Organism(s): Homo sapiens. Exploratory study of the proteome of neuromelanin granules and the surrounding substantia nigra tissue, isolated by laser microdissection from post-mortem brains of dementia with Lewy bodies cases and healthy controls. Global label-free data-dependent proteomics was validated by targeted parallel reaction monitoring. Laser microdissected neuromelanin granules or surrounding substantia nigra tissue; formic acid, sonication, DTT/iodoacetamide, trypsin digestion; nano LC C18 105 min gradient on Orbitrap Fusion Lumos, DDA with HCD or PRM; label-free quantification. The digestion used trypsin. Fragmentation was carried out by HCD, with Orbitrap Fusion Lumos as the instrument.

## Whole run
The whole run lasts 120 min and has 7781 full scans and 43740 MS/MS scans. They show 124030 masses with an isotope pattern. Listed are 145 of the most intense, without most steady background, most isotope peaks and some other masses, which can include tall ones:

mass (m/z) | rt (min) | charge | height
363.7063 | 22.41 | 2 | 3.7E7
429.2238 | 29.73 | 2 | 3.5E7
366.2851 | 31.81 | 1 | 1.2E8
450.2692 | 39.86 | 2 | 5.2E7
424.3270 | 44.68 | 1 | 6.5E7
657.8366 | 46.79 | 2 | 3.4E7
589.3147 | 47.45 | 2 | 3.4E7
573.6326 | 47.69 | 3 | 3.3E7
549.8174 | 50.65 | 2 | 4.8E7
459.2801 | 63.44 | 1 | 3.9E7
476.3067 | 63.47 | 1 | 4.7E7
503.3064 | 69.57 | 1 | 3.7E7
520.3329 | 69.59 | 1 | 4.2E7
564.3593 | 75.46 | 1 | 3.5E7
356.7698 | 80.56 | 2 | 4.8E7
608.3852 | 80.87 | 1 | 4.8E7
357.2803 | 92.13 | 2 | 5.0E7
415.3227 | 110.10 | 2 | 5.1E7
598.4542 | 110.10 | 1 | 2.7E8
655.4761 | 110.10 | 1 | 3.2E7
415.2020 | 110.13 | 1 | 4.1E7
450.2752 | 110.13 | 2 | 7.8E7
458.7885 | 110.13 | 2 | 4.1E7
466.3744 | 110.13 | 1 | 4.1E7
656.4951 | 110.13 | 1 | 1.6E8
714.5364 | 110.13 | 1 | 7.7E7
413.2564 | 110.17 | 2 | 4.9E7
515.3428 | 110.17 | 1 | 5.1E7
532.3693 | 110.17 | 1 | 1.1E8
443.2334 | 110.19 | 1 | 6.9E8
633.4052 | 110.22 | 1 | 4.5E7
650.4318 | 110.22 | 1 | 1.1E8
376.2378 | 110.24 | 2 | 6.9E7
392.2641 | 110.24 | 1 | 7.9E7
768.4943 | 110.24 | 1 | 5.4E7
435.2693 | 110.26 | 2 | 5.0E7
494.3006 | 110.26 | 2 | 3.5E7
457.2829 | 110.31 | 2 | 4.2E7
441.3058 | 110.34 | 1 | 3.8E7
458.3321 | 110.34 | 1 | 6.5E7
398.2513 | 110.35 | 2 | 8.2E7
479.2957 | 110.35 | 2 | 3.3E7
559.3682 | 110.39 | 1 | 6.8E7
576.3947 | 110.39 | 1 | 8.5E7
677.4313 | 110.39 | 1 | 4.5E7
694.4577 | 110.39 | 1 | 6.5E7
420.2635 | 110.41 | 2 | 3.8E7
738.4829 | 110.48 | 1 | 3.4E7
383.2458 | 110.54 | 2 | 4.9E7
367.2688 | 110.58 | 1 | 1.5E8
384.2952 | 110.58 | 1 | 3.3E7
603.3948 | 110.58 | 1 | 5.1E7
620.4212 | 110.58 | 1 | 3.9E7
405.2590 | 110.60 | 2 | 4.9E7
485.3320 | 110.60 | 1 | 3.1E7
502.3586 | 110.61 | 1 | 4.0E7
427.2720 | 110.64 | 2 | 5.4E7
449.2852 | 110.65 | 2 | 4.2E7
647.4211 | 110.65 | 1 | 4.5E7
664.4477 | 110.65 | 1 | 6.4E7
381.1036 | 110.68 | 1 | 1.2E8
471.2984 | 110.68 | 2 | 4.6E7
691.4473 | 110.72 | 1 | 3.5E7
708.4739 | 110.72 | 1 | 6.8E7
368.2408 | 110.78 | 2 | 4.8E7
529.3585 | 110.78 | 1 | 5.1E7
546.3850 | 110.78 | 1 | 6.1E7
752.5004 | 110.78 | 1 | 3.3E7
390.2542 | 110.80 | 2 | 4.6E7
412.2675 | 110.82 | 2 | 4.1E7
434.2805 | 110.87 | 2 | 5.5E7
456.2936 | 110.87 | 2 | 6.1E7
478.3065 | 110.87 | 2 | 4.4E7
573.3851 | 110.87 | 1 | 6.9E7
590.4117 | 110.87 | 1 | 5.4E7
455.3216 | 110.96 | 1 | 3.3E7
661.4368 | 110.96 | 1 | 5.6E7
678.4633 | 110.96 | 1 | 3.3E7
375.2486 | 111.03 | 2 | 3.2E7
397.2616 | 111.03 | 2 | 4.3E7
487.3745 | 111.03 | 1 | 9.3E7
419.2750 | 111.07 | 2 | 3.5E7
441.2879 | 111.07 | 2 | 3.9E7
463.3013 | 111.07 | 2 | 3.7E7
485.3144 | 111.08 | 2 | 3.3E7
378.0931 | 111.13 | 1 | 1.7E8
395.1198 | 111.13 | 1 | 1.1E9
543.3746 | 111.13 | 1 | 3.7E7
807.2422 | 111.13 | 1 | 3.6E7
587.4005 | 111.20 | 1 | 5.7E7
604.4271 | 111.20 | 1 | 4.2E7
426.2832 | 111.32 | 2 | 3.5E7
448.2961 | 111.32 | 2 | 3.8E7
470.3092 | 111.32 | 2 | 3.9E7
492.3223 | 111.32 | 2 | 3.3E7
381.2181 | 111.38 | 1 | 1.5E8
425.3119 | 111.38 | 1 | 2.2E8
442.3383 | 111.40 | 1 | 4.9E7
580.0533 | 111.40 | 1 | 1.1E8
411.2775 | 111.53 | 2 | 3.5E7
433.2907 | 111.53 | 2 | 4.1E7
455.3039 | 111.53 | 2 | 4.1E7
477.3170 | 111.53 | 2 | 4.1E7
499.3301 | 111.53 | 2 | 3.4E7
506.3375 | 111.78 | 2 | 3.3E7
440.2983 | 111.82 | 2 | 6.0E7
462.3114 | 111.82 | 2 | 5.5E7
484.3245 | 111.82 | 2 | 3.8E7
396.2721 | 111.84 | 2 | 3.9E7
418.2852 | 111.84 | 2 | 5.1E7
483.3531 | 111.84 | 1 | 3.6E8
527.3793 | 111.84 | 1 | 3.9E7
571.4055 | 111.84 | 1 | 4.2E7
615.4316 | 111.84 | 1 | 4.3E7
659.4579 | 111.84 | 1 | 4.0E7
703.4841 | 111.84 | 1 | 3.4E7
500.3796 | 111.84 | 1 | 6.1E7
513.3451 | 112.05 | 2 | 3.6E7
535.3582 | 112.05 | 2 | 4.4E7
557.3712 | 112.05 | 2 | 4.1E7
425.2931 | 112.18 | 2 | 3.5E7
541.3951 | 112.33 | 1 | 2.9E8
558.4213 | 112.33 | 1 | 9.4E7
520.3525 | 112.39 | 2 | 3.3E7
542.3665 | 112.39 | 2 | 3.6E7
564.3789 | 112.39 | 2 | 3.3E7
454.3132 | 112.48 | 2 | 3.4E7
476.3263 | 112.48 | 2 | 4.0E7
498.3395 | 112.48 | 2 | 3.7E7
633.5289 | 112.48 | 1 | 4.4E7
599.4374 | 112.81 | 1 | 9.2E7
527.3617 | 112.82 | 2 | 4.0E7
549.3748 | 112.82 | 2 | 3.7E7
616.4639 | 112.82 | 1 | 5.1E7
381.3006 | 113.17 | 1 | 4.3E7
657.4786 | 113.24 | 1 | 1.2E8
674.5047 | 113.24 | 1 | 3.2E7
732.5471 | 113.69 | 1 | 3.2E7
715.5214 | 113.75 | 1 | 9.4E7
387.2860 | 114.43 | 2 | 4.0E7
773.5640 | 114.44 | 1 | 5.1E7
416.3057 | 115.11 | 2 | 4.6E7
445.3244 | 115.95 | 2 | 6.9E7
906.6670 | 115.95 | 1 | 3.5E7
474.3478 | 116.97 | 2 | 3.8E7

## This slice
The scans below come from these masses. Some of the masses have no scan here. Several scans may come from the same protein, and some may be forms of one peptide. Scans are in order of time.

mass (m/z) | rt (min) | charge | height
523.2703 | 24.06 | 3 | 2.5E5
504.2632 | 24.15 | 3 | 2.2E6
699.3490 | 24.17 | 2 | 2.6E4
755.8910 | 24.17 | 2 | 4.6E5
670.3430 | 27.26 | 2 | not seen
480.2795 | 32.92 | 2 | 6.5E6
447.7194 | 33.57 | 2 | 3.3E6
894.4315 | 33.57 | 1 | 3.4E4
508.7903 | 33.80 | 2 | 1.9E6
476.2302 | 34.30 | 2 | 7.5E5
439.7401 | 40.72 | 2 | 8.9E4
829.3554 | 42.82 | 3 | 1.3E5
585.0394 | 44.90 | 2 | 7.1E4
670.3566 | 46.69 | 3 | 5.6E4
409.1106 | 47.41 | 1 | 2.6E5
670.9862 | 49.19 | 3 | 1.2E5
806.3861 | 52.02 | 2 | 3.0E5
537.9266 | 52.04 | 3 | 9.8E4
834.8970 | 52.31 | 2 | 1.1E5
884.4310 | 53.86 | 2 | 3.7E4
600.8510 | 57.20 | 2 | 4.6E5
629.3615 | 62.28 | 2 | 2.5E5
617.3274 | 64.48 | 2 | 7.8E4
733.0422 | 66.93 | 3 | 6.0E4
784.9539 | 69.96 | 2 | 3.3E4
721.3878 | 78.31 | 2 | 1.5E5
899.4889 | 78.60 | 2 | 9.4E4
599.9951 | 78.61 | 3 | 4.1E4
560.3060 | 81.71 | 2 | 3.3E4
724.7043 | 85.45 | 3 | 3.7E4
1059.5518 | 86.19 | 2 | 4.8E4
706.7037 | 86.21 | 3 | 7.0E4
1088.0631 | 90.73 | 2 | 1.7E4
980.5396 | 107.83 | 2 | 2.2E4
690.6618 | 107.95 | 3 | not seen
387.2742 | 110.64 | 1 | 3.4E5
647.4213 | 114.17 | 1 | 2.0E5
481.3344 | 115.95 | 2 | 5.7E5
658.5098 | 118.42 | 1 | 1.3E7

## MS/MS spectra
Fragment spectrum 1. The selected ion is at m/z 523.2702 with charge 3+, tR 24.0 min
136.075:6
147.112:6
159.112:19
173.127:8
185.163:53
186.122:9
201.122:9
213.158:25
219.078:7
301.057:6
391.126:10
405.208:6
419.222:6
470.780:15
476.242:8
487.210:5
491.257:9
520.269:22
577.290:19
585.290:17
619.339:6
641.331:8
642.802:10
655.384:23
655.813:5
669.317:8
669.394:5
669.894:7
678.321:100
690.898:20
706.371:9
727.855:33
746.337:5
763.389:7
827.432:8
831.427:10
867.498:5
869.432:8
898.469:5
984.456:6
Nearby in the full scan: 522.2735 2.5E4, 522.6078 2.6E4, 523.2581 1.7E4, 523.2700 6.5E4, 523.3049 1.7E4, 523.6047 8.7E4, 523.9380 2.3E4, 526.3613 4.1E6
Peptide: IVADK[Carbamidomethyl]DYSVTANSK (confidence 65%)
Ions assigned:
147.11  y_1
419.22  y_4
520.27  y_5
619.34  y_6
706.37  y_7
869.43  y_8
984.46  y_9
585.29  y_10(2+)
642.80  y_11(2+)
678.32  y_12(2+)
727.86  y_13(2+)
213.16  b_2
669.32  y_12-18(2+)
185.16  a_2
173.13  internal VT-28
201.12  internal VT
487.21  internal ADK[Carbamidomethyl]D
136.08  Imm-Y

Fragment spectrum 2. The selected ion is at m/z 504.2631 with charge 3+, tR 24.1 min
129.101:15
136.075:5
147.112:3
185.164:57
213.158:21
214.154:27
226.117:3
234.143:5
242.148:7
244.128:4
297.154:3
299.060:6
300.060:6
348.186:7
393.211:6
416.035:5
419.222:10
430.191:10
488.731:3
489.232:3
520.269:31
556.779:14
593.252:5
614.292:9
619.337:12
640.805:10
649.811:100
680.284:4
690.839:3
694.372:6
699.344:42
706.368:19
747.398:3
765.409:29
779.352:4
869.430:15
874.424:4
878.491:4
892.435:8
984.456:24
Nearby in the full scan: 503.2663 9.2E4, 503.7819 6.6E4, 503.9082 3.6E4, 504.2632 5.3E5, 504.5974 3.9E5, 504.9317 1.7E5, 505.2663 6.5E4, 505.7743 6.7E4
Peptide: IVADKDYSVTANSK (confidence 99%)
Ions assigned:
147.11  y_1
234.14  y_2
348.19  y_3
419.22  y_4
520.27  y_5
619.34  y_6
706.37  y_7
869.43  y_8
984.46  y_9
556.78  y_10(2+)
614.29  y_11(2+)
649.81  y_12(2+)
699.34  y_13(2+)
213.16  b_2
892.44  b_8
129.10  y_1-18
640.81  y_12-18(2+)
874.42  b_8-18
185.16  a_2
244.13  internal DK
430.19  internal ADKD
136.08  Imm-Y

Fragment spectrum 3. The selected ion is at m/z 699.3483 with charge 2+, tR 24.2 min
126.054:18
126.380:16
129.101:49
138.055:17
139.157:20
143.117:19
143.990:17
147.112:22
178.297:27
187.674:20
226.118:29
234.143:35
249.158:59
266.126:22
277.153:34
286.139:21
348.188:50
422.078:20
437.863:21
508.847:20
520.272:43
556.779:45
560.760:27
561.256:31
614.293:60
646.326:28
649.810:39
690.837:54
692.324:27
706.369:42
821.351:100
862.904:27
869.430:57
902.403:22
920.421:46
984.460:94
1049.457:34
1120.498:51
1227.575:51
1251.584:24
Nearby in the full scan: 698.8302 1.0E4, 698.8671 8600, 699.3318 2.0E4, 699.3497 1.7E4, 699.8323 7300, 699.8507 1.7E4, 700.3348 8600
Compared with scan 2, the neutral mass is about 113.09 Da lighter. The two peak together, so the shorter may have broken off the longer in the ion source. Recurring here: that scan's y_3, y_5, y_7, y_8, y_9, y_10(2+), y_11(2+) and y_12(2+).
Peptide: VADKDYSVTANSK (confidence 99%)
Ions assigned:
147.11  y_1
234.14  y_2
348.19  y_3
520.27  y_5
706.37  y_7
869.43  y_8
984.46  y_9
556.78  y_10(2+)
1227.58  y_11
614.29  y_11(2+)
649.81  y_12(2+)
286.14  b_3
692.32  b_6
1251.58  b_12
129.10  y_1-18
143.12  a_2
690.84  precursor-17(2+)

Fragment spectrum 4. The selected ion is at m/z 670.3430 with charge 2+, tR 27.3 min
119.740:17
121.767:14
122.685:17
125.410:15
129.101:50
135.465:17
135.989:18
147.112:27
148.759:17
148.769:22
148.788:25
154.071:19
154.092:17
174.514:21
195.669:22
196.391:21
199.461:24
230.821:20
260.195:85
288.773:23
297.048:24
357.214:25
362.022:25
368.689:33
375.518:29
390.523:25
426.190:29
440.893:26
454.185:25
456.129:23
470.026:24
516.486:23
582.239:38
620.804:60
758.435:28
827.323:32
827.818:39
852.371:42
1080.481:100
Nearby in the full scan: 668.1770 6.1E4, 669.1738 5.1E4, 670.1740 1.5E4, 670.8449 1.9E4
Peptide: VC[Carbamidomethyl]GHQGNVLDIK (confidence 99%)
Ions assigned:
147.11  y_1
260.20  y_2
758.44  y_7
620.80  y_11(2+)
454.19  b_4
582.24  b_5
852.37  b_8
1080.48  b_10
129.10  y_1-18
357.21  y_3-18
426.19  a_4

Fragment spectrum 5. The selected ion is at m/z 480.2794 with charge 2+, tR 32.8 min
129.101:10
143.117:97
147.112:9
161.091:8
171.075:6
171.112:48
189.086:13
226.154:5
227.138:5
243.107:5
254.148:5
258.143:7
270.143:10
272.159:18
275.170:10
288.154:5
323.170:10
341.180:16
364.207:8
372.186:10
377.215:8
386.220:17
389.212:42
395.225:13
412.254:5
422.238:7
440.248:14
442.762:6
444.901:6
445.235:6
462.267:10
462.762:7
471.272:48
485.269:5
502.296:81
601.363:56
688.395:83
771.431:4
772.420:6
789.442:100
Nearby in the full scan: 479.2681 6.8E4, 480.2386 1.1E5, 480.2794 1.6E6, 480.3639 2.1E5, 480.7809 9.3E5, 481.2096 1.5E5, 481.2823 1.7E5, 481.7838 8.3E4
Peptide: GLTSVINQK (confidence 99%)
Ions assigned:
147.11  y_1
275.17  y_2
389.21  y_3
502.30  y_4
601.36  y_5
688.40  y_6
789.44  y_7
395.23  y_7(2+)
171.11  b_2
272.16  b_3
129.10  y_1-18
258.14  y_2-17
372.19  y_3-17
485.27  y_4-17
771.43  y_7-18
772.42  y_7-17
386.22  y_7-18(2+)
442.76  y_8-18(2+)
254.15  b_3-18
341.18  b_4-18
440.25  b_5-18
143.12  a_2
471.27  precursor-18(2+)
161.09  internal TS-28
171.08  internal TS-18
189.09  internal TS
243.11  internal NQ
270.14  internal TSV-18
288.15  internal TSV

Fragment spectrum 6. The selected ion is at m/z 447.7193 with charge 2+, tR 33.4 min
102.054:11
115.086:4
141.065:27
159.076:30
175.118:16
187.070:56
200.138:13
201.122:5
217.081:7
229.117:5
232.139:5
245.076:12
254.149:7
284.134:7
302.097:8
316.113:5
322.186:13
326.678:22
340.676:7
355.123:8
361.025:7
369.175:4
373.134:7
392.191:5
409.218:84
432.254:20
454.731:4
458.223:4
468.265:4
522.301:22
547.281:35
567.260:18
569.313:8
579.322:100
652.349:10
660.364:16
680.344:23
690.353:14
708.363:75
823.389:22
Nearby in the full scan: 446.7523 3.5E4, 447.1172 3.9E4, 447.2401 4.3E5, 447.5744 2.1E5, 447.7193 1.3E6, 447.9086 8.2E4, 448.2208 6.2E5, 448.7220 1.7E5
Peptide: ADEGISFR (confidence 99%)
Ions assigned:
175.12  y_1
322.19  y_2
409.22  y_3
522.30  y_4
579.32  y_5
708.36  y_6
823.39  y_7
187.07  b_2
316.11  b_3
373.13  b_4
392.19  y_3-17
690.35  y_6-18
355.12  b_4-18
159.08  a_2
201.12  internal IS
217.08  internal DE-28
245.08  internal DE
302.10  internal DEG
102.05  Imm-E

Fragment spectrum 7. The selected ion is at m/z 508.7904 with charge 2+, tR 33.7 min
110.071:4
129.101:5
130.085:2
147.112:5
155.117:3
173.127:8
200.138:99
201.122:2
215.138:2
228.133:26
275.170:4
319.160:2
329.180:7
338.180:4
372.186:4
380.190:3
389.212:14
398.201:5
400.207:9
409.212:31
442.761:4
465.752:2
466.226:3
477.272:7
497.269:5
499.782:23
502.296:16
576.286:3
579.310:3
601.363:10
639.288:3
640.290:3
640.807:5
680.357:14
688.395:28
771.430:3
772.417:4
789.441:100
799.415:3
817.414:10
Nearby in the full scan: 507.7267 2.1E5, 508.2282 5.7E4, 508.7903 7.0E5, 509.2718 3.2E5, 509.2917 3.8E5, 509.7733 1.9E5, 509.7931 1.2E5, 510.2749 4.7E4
Against scan 5, the neutral mass is about 57.02 Da heavier. Recurring here: scan 5's y_1, y_2, y_3, y_4, y_5, y_6 and y_7. Shifted by that mass: that scan's b_2 to 228.13, b_3 to 329.18.
Peptide: [Carbamidomethyl]-GLTSVINQK (confidence 65%)
Ions assigned:
147.11  y_1
275.17  y_2
389.21  y_3
502.30  y_4
601.36  y_5
688.40  y_6
789.44  y_7
228.13  b_2
329.18  b_3
129.10  y_1-18
130.09  y_1-17
372.19  y_3-17
771.43  y_7-18
772.42  y_7-17
442.76  y_8-18(2+)
398.20  b_4-18
497.27  b_5-18
200.14  a_2
499.78  precursor-18(2+)
215.14  internal LT

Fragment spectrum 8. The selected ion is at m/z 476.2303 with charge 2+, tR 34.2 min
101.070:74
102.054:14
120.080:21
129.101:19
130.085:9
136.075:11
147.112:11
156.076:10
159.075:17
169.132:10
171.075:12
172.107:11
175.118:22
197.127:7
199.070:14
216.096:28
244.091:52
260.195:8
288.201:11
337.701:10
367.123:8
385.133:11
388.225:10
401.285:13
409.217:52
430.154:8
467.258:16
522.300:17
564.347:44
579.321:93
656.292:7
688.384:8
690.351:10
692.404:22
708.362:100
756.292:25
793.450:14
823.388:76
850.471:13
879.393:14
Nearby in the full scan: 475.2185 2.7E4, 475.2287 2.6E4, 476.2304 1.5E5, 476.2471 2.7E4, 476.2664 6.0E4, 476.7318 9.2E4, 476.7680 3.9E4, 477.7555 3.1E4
Compared with scan 6, this peptide measures about 57.02 Da heavier. The peaks in common include scan 6's y_1, y_3, y_4, y_5, y_6 and y_7. Moved by the same mass: scan 6's b_2 to 244.09, b_4 to 430.15.
Peptide: [Carbamidomethyl]-ADEGISFR (confidence 85%)
Ions assigned:
175.12  y_1
409.22  y_3
522.30  y_4
579.32  y_5
708.36  y_6
823.39  y_7
244.09  b_2
430.15  b_4
690.35  y_6-18
101.07  a_1
216.10  a_2
102.05  Imm-E
120.08  Imm-F

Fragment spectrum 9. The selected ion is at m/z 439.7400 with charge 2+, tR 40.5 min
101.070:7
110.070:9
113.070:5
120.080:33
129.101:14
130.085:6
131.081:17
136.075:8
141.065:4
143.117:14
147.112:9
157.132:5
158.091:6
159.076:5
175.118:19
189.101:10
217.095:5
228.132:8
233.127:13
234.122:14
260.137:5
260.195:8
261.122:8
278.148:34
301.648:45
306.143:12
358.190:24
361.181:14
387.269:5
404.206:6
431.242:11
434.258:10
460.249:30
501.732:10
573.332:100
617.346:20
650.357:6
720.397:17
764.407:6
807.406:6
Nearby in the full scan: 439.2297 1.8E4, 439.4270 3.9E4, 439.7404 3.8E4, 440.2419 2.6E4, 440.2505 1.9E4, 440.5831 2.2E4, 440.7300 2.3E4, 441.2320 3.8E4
Peptide: [Carbamidomethyl]-TFLVGER (confidence 80%)
Ions assigned:
175.12  y_1
361.18  y_3
460.25  y_4
573.33  y_5
720.40  y_6
159.08  b_1
306.14  b_2
158.09  y_1-17
131.08  a_1
278.15  a_2
120.08  Imm-F

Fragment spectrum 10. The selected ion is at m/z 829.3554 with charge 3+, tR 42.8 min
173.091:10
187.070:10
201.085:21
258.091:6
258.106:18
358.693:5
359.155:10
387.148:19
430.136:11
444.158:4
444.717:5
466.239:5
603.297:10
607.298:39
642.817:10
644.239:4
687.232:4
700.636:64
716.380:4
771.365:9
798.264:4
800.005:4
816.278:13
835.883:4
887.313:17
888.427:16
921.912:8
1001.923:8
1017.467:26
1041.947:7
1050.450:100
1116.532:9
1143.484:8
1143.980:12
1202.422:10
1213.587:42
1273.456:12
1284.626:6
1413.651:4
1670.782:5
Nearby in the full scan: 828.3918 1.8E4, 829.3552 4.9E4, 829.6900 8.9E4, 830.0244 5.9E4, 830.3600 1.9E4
Peptide: AEGEPC[Carbamidomethyl]GDEGAEAPVEGDIHYQR (confidence 99%)
Ions assigned:
466.24  y_3
603.30  y_4
716.38  y_5
358.69  y_5(2+)
888.43  y_7
444.72  y_7(2+)
1017.47  y_8
1116.53  y_9
1213.59  y_10
607.30  y_10(2+)
1284.63  y_11
642.82  y_11(2+)
771.37  y_14(2+)
1670.78  y_15
835.88  y_15(2+)
921.91  y_17(2+)
1001.92  y_18(2+)
1050.45  y_19(2+)
1143.48  y_21(2+)
201.09  b_2
258.11  b_3
387.15  b_4
816.28  b_8
1202.42  b_12
1273.46  b_13
1041.95  y_19-17(2+)
798.26  b_8-18
173.09  a_2
359.16  a_4
187.07  internal EG
258.09  internal PC[Carbamidomethyl]
430.14  internal PC[Carbamidomethyl]GD
1143.98  y_21(2+)+i

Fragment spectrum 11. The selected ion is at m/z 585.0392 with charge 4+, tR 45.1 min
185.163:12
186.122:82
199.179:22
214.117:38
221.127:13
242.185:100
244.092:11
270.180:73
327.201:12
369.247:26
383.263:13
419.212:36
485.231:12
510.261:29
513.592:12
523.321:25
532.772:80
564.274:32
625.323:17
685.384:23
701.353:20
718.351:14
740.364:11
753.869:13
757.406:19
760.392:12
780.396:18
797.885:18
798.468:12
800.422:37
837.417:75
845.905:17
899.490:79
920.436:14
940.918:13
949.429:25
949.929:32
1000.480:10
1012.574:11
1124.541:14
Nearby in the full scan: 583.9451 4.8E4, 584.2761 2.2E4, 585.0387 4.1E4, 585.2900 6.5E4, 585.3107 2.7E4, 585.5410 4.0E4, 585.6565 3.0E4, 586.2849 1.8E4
Peptide: NVIIWGNHSSTQYPDVNH[Carbamidomethyl]AK (confidence 30%); or NVIIWGNHSSTQYPD[Carbamidomethyl]VNHAK (confidence 5%)
The fragments leave the site open.
Ions assigned for the first candidate:
740.36  y_6
837.42  y_7
419.21  y_7(2+)
1000.48  y_8
949.43  y_16(2+)
214.12  b_2
327.20  b_3
940.92  y_16-17(2+)
780.40  b_7-17
186.12  a_2
949.93  y_16(2+)+i

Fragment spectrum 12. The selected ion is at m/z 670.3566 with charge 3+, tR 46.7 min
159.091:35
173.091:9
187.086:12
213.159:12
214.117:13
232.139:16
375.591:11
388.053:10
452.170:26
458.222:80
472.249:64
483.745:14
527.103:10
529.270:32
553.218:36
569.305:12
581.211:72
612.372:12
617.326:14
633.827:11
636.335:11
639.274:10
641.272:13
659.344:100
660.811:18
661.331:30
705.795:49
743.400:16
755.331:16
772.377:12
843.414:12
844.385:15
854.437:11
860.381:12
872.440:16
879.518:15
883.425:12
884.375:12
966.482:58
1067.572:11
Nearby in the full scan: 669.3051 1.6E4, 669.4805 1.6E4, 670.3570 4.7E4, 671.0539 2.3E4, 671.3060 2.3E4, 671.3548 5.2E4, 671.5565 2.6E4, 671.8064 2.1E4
Peptide: [Carbamidomethyl]-EKLIAPVAEEEATVPNNK (confidence 15%); or EK[Carbamidomethyl]LIAPVAEEEATVPNNK (confidence 10%); or E[Carbamidomethyl]KLIAPVAEEEATVPNNK (confidence 10%)
The fragments leave the site open.
Ions assigned for the first candidate:
472.25  y_4
743.40  y_7
872.44  y_8
612.37  b_5
879.52  b_8
569.31  b_10(2+)
633.83  b_11(2+)
854.44  y_8-18

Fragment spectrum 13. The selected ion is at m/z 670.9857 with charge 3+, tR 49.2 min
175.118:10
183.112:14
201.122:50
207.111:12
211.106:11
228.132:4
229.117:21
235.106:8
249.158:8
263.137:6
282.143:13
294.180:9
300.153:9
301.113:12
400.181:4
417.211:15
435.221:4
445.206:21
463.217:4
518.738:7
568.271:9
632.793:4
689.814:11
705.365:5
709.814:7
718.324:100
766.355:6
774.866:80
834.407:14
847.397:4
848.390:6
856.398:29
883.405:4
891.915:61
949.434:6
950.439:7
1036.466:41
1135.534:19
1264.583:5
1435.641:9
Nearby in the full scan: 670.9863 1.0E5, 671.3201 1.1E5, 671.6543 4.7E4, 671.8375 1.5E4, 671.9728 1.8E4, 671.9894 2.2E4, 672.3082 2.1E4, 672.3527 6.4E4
Peptide: EVAYLGNEVSDEEC[Carbamidomethyl]LKR (confidence 99%)
Ions assigned:
175.12  y_1
705.37  y_5
834.41  y_6
949.43  y_7
1036.47  y_8
518.74  y_8(2+)
1135.53  y_9
568.27  y_9(2+)
1264.58  y_10
632.79  y_10(2+)
689.81  y_11(2+)
718.32  y_12(2+)
774.87  y_13(2+)
856.40  y_14(2+)
891.92  y_15(2+)
229.12  b_2
300.15  b_3
463.22  b_4
709.81  y_12-17(2+)
766.36  y_13-17(2+)
847.40  y_14-18(2+)
883.41  y_15-17(2+)
211.11  b_2-18
282.14  b_3-18
445.21  b_4-18
201.12  a_2
435.22  a_4
207.11  internal AY-28
235.11  internal AY
301.11  internal GNE
400.18  internal GNEV
950.44  y_7+i

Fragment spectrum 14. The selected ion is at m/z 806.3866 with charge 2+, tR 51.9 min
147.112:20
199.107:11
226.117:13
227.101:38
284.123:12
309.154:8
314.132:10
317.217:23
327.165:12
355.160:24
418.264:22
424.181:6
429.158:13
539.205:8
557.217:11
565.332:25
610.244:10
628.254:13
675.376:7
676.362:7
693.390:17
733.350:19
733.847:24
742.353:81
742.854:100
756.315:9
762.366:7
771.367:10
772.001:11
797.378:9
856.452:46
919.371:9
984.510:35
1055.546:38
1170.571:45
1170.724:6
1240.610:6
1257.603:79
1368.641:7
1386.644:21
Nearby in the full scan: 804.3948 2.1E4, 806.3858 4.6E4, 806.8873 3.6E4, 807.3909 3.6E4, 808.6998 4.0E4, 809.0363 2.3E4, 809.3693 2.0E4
Peptide: AGPESDAQYQFTGIK (confidence 99%)
Ions assigned:
147.11  y_1
317.22  y_3
418.26  y_4
565.33  y_5
693.39  y_6
856.45  y_7
984.51  y_8
1055.55  y_9
1170.57  y_10
1257.60  y_11
1386.64  y_12
742.35  y_13(2+)
226.12  b_3
355.16  b_4
557.22  b_6
628.25  b_7
756.32  b_8
919.37  b_9
675.38  y_6-18
676.36  y_6-17
1368.64  y_12-18
733.35  y_13-18(2+)
733.85  y_13-17(2+)
424.18  b_5-18
539.21  b_6-18
610.24  b_7-18
327.17  a_4
797.38  precursor-18(2+)
199.11  internal PE-28
227.10  internal PE
284.12  internal GPE
314.13  internal PES
429.16  internal PESD
742.85  y_13(2+)+i

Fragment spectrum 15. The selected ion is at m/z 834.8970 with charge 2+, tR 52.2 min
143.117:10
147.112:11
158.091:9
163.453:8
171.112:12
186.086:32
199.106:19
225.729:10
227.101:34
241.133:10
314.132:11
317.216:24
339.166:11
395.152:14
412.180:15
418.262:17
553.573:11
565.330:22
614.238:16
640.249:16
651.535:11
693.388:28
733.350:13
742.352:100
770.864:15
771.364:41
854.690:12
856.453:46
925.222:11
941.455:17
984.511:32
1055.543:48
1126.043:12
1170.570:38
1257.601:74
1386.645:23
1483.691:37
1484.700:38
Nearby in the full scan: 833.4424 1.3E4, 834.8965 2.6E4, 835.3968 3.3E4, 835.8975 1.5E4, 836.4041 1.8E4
Compared with scan 14, the neutral mass is about 57.02 Da heavier. The peaks in common include scan 14's y_6, y_7, y_8, y_9, y_10, y_11, y_12 and y_13(2+). Shifted by that mass: scan 14's b_4 to 412.18, b_6 to 614.24.
Peptide: [Carbamidomethyl]-AGPESDAQYQFTGIK (confidence 85%)
Ions assigned:
147.11  y_1
317.22  y_3
418.26  y_4
565.33  y_5
693.39  y_6
856.45  y_7
984.51  y_8
1055.54  y_9
1170.57  y_10
1257.60  y_11
1386.65  y_12
1483.69  y_13
742.35  y_13(2+)
770.86  y_14(2+)
186.09  b_2
412.18  b_4
614.24  b_6
733.35  y_13-18(2+)
158.09  a_2
143.12  internal GI-28
171.11  internal GI
199.11  internal PE-28
227.10  internal PE
314.13  internal PES
1484.70  y_13+i

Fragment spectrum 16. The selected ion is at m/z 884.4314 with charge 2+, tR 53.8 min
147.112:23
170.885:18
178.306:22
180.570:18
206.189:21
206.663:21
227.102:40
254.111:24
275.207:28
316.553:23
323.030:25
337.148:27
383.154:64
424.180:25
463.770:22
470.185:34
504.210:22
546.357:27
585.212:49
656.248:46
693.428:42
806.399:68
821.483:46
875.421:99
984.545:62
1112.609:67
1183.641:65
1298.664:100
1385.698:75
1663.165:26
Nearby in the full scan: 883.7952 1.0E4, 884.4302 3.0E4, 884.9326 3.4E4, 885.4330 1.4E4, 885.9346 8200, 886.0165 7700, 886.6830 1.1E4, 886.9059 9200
Peptide: [Formyl]-AGPESDAQYQFTGIKK (confidence 90%)
Ions assigned:
147.11  y_1
275.21  y_2
546.36  y_5
693.43  y_6
821.48  y_7
984.55  y_8
1112.61  y_9
1183.64  y_10
1298.66  y_11
1385.70  y_12
806.40  y_14(2+)
254.11  b_3
383.15  b_4
470.19  b_5
585.21  b_6
656.25  b_7
875.42  precursor-18(2+)
227.10  internal PE

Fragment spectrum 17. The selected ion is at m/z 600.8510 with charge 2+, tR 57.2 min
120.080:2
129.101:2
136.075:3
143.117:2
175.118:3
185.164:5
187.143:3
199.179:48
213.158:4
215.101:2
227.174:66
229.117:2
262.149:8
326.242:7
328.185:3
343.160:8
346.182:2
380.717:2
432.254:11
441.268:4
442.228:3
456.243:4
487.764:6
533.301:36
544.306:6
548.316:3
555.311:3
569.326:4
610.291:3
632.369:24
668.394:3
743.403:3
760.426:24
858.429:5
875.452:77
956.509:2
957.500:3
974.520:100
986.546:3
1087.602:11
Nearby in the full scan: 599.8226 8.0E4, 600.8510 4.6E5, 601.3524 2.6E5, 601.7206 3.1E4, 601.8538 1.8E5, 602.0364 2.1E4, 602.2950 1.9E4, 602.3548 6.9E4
Peptide: ILVDQVTGISR (confidence 99%)
Ions assigned:
175.12  y_1
262.15  y_2
432.25  y_4
533.30  y_5
632.37  y_6
760.43  y_7
380.72  y_7(2+)
875.45  y_8
974.52  y_9
487.76  y_9(2+)
1087.60  y_10
544.31  y_10(2+)
227.17  b_2
326.24  b_3
441.27  b_4
569.33  b_5
668.39  b_6
743.40  y_7-17
858.43  y_8-17
956.51  y_9-18
957.50  y_9-17
199.18  a_2
185.16  internal LV-28
213.16  internal LV
215.10  internal VD
328.19  internal LVD
343.16  internal VDQ
442.23  internal VDQV
456.24  internal LVDQ

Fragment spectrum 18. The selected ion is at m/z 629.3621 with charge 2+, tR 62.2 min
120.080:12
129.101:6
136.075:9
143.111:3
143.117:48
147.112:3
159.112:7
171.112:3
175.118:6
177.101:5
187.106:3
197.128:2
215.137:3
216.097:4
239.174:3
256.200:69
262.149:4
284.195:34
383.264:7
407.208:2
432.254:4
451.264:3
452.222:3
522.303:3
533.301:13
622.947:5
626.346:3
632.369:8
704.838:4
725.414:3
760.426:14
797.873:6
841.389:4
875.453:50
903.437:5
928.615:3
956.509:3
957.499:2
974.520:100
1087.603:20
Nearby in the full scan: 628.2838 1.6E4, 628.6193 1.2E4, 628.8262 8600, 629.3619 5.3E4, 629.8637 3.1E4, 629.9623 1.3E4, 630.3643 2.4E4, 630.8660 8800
Compared with scan 17, this peptide measures about 57.02 Da heavier. Recurring here: that scan's y_2, y_4, y_5, y_6, y_7, y_8, y_9 and y_10. Moved by the same mass: that scan's b_2 to 284.20, b_3 to 383.26, b_5 to 626.35, b_6 to 725.41.
Peptide: [Carbamidomethyl]-ILVDQVTGISR (confidence 80%)
Ions assigned:
175.12  y_1
262.15  y_2
432.25  y_4
533.30  y_5
632.37  y_6
760.43  y_7
875.45  y_8
974.52  y_9
1087.60  y_10
171.11  b_1
284.20  b_2
383.26  b_3
626.35  b_5
725.41  b_6
956.51  y_9-18
957.50  y_9-17
143.12  a_1
256.20  a_2

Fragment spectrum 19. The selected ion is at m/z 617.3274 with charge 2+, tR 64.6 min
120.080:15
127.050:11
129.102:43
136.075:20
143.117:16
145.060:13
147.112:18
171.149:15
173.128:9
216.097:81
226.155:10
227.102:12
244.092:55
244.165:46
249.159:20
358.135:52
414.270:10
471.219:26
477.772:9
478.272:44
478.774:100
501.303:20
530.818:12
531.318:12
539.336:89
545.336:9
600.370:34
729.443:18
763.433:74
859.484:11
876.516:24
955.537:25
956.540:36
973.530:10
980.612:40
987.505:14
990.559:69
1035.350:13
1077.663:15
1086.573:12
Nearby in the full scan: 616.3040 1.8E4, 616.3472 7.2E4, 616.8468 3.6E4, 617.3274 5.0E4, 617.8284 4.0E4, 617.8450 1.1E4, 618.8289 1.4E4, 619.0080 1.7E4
Peptide: [Carbamidomethyl]-DANLYVSGLPK (confidence 70%)
Ions assigned:
147.11  y_1
244.17  y_2
414.27  y_4
501.30  y_5
600.37  y_6
763.43  y_7
876.52  y_8
990.56  y_9
244.09  b_2
358.14  b_3
471.22  b_4
129.10  y_1-18
226.16  y_2-18
859.48  y_8-17
973.53  y_9-17
145.06  a_1
216.10  a_2
136.08  Imm-Y

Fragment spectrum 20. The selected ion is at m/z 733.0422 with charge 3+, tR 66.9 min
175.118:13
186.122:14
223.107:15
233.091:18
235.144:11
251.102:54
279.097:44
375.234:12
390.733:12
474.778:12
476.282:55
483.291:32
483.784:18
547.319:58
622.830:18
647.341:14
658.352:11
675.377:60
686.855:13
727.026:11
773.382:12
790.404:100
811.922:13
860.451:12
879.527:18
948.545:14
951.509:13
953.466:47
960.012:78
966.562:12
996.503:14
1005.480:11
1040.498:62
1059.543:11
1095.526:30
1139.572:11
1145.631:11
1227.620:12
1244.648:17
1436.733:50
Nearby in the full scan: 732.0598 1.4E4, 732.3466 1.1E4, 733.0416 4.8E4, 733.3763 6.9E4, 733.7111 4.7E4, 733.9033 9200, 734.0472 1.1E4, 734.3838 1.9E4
Peptide: YDPSLK[Carbamidomethyl]PLSVSYDQATSLR (confidence 65%)
Ions assigned:
175.12  y_1
375.23  y_3
476.28  y_4
547.32  y_5
675.38  y_6
790.40  y_7
953.47  y_8
1040.50  y_9
1139.57  y_10
1436.73  y_13
960.01  y_17(2+)
279.10  b_2
1244.65  b_11
622.83  b_11(2+)
658.35  y_6-17
773.38  y_7-17
1227.62  b_11-17
251.10  a_2
483.29  internal PSLK[Carbamidomethyl]
647.34  internal PLSVSY

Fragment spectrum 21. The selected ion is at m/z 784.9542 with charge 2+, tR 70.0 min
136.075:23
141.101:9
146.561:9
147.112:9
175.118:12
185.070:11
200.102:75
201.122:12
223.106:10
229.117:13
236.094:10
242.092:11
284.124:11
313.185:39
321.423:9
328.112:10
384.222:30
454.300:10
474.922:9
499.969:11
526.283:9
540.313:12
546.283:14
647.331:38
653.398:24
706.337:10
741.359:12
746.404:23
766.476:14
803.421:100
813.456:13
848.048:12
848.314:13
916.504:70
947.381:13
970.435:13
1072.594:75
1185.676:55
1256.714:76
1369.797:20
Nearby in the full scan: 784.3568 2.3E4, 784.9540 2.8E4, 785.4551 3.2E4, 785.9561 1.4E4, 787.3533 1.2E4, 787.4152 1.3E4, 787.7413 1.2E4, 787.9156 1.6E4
Peptide: AQIALK[Formyl]LGVTANDVK (confidence 90%)
Ions assigned:
147.11  y_1
546.28  y_5
647.33  y_6
746.40  y_7
803.42  y_8
916.50  y_9
1072.59  y_10
1185.68  y_11
1256.71  y_12
1369.80  y_13
200.10  b_2
313.19  b_3
384.22  b_4
653.40  b_6
766.48  b_7
201.12  internal VT
454.30  internal IALK[Formyl]

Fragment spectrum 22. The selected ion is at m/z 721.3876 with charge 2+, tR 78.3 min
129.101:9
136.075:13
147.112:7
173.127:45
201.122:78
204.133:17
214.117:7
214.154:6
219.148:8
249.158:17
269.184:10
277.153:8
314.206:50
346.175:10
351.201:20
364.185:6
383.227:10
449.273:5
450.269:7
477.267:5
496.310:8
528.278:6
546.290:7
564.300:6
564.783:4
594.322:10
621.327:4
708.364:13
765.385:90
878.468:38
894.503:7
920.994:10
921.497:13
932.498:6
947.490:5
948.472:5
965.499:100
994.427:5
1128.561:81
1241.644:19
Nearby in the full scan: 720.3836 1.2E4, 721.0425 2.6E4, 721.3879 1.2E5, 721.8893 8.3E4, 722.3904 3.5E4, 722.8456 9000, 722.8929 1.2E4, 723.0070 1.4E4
Peptide: SLLYSIGNGSVFGK (confidence 99%)
Ions assigned:
147.11  y_1
204.13  y_2
351.20  y_3
450.27  y_4
594.32  y_6
708.36  y_7
765.39  y_8
878.47  y_9
965.50  y_10
1128.56  y_11
564.78  y_11(2+)
1241.64  y_12
621.33  y_12(2+)
201.12  b_2
314.21  b_3
477.27  b_4
564.30  b_5
129.10  y_1-18
346.18  y_7-17(2+)
947.49  y_10-18
948.47  y_10-17
546.29  b_5-18
173.13  a_2
449.27  a_4
249.16  internal LY-28
277.15  internal LY
364.19  internal LYS
136.08  Imm-Y

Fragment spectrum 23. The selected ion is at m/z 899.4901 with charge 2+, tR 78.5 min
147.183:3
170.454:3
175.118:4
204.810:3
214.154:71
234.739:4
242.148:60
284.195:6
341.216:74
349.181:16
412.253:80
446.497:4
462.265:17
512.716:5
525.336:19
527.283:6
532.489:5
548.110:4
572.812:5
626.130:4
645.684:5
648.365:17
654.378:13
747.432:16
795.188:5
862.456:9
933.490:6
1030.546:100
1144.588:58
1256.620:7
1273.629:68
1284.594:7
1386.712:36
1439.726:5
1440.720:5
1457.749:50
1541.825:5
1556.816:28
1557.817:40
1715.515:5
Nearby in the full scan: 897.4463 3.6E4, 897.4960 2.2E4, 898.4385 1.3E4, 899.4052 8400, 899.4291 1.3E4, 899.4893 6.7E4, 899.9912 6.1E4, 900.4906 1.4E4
Peptide: AAVIGDVIRVYSGHQGR (confidence 90%)
Ions assigned:
175.12  y_1
1386.71  y_12
1556.82  y_14
242.15  b_3
412.25  b_5
527.28  b_6
214.15  a_3
284.20  internal AVI
341.22  internal AVIG
1557.82  y_14+i

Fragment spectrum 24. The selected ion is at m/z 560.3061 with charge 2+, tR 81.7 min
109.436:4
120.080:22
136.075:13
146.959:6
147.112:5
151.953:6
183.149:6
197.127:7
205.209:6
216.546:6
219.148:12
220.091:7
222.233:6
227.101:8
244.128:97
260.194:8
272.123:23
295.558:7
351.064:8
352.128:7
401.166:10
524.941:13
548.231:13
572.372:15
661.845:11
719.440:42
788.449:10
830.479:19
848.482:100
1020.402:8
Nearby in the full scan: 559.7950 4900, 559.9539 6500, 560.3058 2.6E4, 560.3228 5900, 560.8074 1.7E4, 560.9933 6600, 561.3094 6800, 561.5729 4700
Peptide: [Carbamidomethyl]-DVEFLAQLK (confidence 70%)
Ions assigned:
147.11  y_1
260.19  y_2
572.37  y_5
719.44  y_6
848.48  y_7
272.12  b_2
401.17  b_3
548.23  b_4
830.48  y_7-18
244.13  a_2
120.08  Imm-F

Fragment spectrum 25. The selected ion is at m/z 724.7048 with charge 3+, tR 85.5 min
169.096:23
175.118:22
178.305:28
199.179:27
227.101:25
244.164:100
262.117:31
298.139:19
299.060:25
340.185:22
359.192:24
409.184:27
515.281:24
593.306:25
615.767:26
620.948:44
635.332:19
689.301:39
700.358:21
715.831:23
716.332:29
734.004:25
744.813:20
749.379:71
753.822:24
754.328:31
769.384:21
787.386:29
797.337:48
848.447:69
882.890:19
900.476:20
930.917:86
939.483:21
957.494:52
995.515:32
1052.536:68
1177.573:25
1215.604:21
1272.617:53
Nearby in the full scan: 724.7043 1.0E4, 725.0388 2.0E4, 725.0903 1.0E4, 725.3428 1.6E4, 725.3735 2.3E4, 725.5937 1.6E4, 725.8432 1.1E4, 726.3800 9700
Peptide: DK[Carbamidomethyl]ITGQSLGYGFVNYIDPK (confidence 15%); or [Carbamidomethyl]-DKITGQSLGYGFVNYIDPK (confidence 15%); or D[Carbamidomethyl]KITGQSLGYGFVNYIDPK (confidence 10%)
The fragments leave the site open.
Ions assigned for the first candidate:
244.16  y_2
359.19  y_3
635.33  y_5
749.38  y_6
848.45  y_7
995.52  y_8
1052.54  y_9
1215.60  y_10
1272.62  y_11
515.28  b_4
700.36  b_6
787.39  b_7
900.48  b_8
957.49  b_9
1177.57  b_11
769.38  b_14(2+)
939.48  b_9-18

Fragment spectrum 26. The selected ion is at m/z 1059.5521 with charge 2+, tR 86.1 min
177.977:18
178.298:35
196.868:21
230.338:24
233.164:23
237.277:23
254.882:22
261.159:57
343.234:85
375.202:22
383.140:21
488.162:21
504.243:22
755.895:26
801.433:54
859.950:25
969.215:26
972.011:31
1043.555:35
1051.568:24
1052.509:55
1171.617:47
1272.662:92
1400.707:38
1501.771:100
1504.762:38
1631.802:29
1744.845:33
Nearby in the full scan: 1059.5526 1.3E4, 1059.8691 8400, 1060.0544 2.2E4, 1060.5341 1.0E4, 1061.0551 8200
Peptide: LFLNETQTQEITEDIPVK (confidence 99%)
Ions assigned:
343.23  y_3
801.43  y_7
1043.56  y_9
1171.62  y_10
1272.66  y_11
1501.77  y_13
1744.85  y_15
261.16  b_2
233.16  a_2
375.20  internal FLN
504.24  internal FLNE

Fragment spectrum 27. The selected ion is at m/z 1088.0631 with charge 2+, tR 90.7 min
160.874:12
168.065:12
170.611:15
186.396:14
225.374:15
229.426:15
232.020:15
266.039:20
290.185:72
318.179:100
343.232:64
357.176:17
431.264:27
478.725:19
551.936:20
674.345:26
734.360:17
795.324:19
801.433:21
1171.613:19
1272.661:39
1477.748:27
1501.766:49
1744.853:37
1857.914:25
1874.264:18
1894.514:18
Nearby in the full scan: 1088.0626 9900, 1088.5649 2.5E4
Peptide: [Carbamidomethyl]-LFLNETQTQEITEDIPVK (confidence 35%)
Ions assigned:
343.23  y_3
801.43  y_7
1171.61  y_10
1272.66  y_11
1501.77  y_13
1744.85  y_15
318.18  b_2
431.26  b_3
674.35  b_5
290.19  a_2
357.18  internal LNE

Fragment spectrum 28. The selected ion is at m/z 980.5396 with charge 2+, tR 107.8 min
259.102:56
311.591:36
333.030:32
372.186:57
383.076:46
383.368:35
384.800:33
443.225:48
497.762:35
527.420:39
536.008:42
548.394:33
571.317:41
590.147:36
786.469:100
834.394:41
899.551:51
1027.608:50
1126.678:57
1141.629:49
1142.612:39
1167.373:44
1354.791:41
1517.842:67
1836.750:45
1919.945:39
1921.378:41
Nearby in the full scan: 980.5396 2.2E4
Peptide: [Carbamidomethyl]-SNLAYDIVQLPTGLTGIK (confidence 35%)
Ions assigned:
786.47  y_8
899.55  y_9
1027.61  y_10
1126.68  y_11
1354.79  y_13
1517.84  y_14
259.10  b_2
372.19  b_3
443.23  b_4
834.39  b_7

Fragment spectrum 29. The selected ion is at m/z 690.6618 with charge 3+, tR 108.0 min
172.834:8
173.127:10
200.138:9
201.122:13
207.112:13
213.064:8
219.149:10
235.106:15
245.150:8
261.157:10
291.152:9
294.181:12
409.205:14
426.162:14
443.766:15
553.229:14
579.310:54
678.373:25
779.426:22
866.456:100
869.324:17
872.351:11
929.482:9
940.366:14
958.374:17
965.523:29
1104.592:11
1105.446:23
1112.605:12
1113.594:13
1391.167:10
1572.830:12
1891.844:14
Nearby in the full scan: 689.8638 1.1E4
Peptide: YADDSFTSAFVSTVGIDFK (confidence 99%)
Ions assigned:
294.18  y_2
409.21  y_3
579.31  y_5
678.37  y_6
779.43  y_7
866.46  y_8
965.52  y_9
235.11  b_2
958.37  b_9
1105.45  b_10
869.32  b_8-18
940.37  b_9-18
207.11  a_2
173.13  internal TV-28
201.12  internal TV

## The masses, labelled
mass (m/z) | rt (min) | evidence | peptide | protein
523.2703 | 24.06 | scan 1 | IVADK[Carbamidomethyl]DYSVTANSK (uncertain) | LDHB, if the peptide is right
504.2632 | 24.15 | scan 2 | IVADKDYSVTANSK | LDHB
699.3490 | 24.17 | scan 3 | VADKDYSVTANSK | LDHB
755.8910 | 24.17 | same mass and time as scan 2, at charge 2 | IVADKDYSVTANSK | LDHB
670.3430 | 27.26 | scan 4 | VC[Carbamidomethyl]GHQGNVLDIK | CORO2B
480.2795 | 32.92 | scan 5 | GLTSVINQK | LDHB
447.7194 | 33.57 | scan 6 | ADEGISFR | PRDX1
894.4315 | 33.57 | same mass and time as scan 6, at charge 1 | ADEGISFR | PRDX1
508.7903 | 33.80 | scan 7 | [Carbamidomethyl]-GLTSVINQK (uncertain) | LDHB, if the peptide is right
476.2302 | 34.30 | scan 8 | [Carbamidomethyl]-ADEGISFR | PRDX1
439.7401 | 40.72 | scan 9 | [Carbamidomethyl]-TFLVGER (uncertain) | EEF1G, if the peptide is right
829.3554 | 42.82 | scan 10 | AEGEPC[Carbamidomethyl]GDEGAEAPVEGDIHYQR | SLC32A1
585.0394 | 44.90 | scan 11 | NVIIWGNHSSTQYPDVNH[Carbamidomethyl]AK (only a guess) | MDH1, if the peptide is right
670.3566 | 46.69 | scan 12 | [Carbamidomethyl]-EKLIAPVAEEEATVPNNK (only a guess) | LDHB, if the peptide is right
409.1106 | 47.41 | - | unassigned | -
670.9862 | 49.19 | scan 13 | EVAYLGNEVSDEEC[Carbamidomethyl]LKR | CMAS
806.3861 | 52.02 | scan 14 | AGPESDAQYQFTGIK | ATP5MK
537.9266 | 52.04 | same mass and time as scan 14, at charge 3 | AGPESDAQYQFTGIK | ATP5MK
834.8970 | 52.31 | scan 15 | [Carbamidomethyl]-AGPESDAQYQFTGIK | ATP5MK
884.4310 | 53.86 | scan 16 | [Formyl]-AGPESDAQYQFTGIKK | ATP5MK
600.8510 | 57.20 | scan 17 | ILVDQVTGISR | ELAVL2
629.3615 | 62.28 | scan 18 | [Carbamidomethyl]-ILVDQVTGISR (uncertain) | ELAVL2, if the peptide is right
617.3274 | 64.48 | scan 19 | [Carbamidomethyl]-DANLYVSGLPK (uncertain) | ELAVL2 (or a close relative), if the peptide is right
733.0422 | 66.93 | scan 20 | YDPSLK[Carbamidomethyl]PLSVSYDQATSLR (uncertain) | CA2, if the peptide is right
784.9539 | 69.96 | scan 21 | AQIALK[Formyl]LGVTANDVK | MDH1
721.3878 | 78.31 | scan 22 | SLLYSIGNGSVFGK | MDH1
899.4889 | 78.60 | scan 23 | AAVIGDVIRVYSGHQGR | DDX21
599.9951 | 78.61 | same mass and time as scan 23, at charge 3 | AAVIGDVIRVYSGHQGR | DDX21
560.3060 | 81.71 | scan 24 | [Carbamidomethyl]-DVEFLAQLK (uncertain) | PIP4K2A (or a close relative), if the peptide is right
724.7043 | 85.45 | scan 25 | DK[Carbamidomethyl]ITGQSLGYGFVNYIDPK (only a guess) | ELAVL2 (or a close relative), if the peptide is right
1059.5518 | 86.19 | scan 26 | LFLNETQTQEITEDIPVK | IARS1
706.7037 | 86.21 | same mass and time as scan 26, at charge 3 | LFLNETQTQEITEDIPVK | IARS1
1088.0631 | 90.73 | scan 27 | [Carbamidomethyl]-LFLNETQTQEITEDIPVK (only a guess) | IARS1, if the peptide is right
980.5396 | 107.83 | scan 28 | [Carbamidomethyl]-SNLAYDIVQLPTGLTGIK (only a guess) | HSPA4, if the peptide is right
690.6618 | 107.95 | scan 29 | YADDSFTSAFVSTVGIDFK | RAB3C
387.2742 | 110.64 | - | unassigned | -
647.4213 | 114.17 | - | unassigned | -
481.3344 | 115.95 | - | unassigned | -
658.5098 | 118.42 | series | probably a PEG-type polymer or detergent, one of a series 44.026 Da apart in neutral mass | -

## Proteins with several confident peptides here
- Scans 2, 3 and 5: 3 peptides of L-lactate dehydrogenase B chain (LDHB, P07195). These scans cover residues 78-91 and 300-308 of its 334 residues. Scans 1, 7 and 12 may belong here too.
- Scans 14, 15 and 16: 2 peptides of ATP synthase F(0) complex subunit k, mitochondrial (ATP5MK, Q96IX5). These scans cover residues 2-17 of its 58 residues.
- Scans 21 and 22: 2 peptides of Malate dehydrogenase, cytoplasmic (MDH1, P40925). These scans cover residues 19-32 and 165-179 of its 334 residues. Scan 11 may belong here too.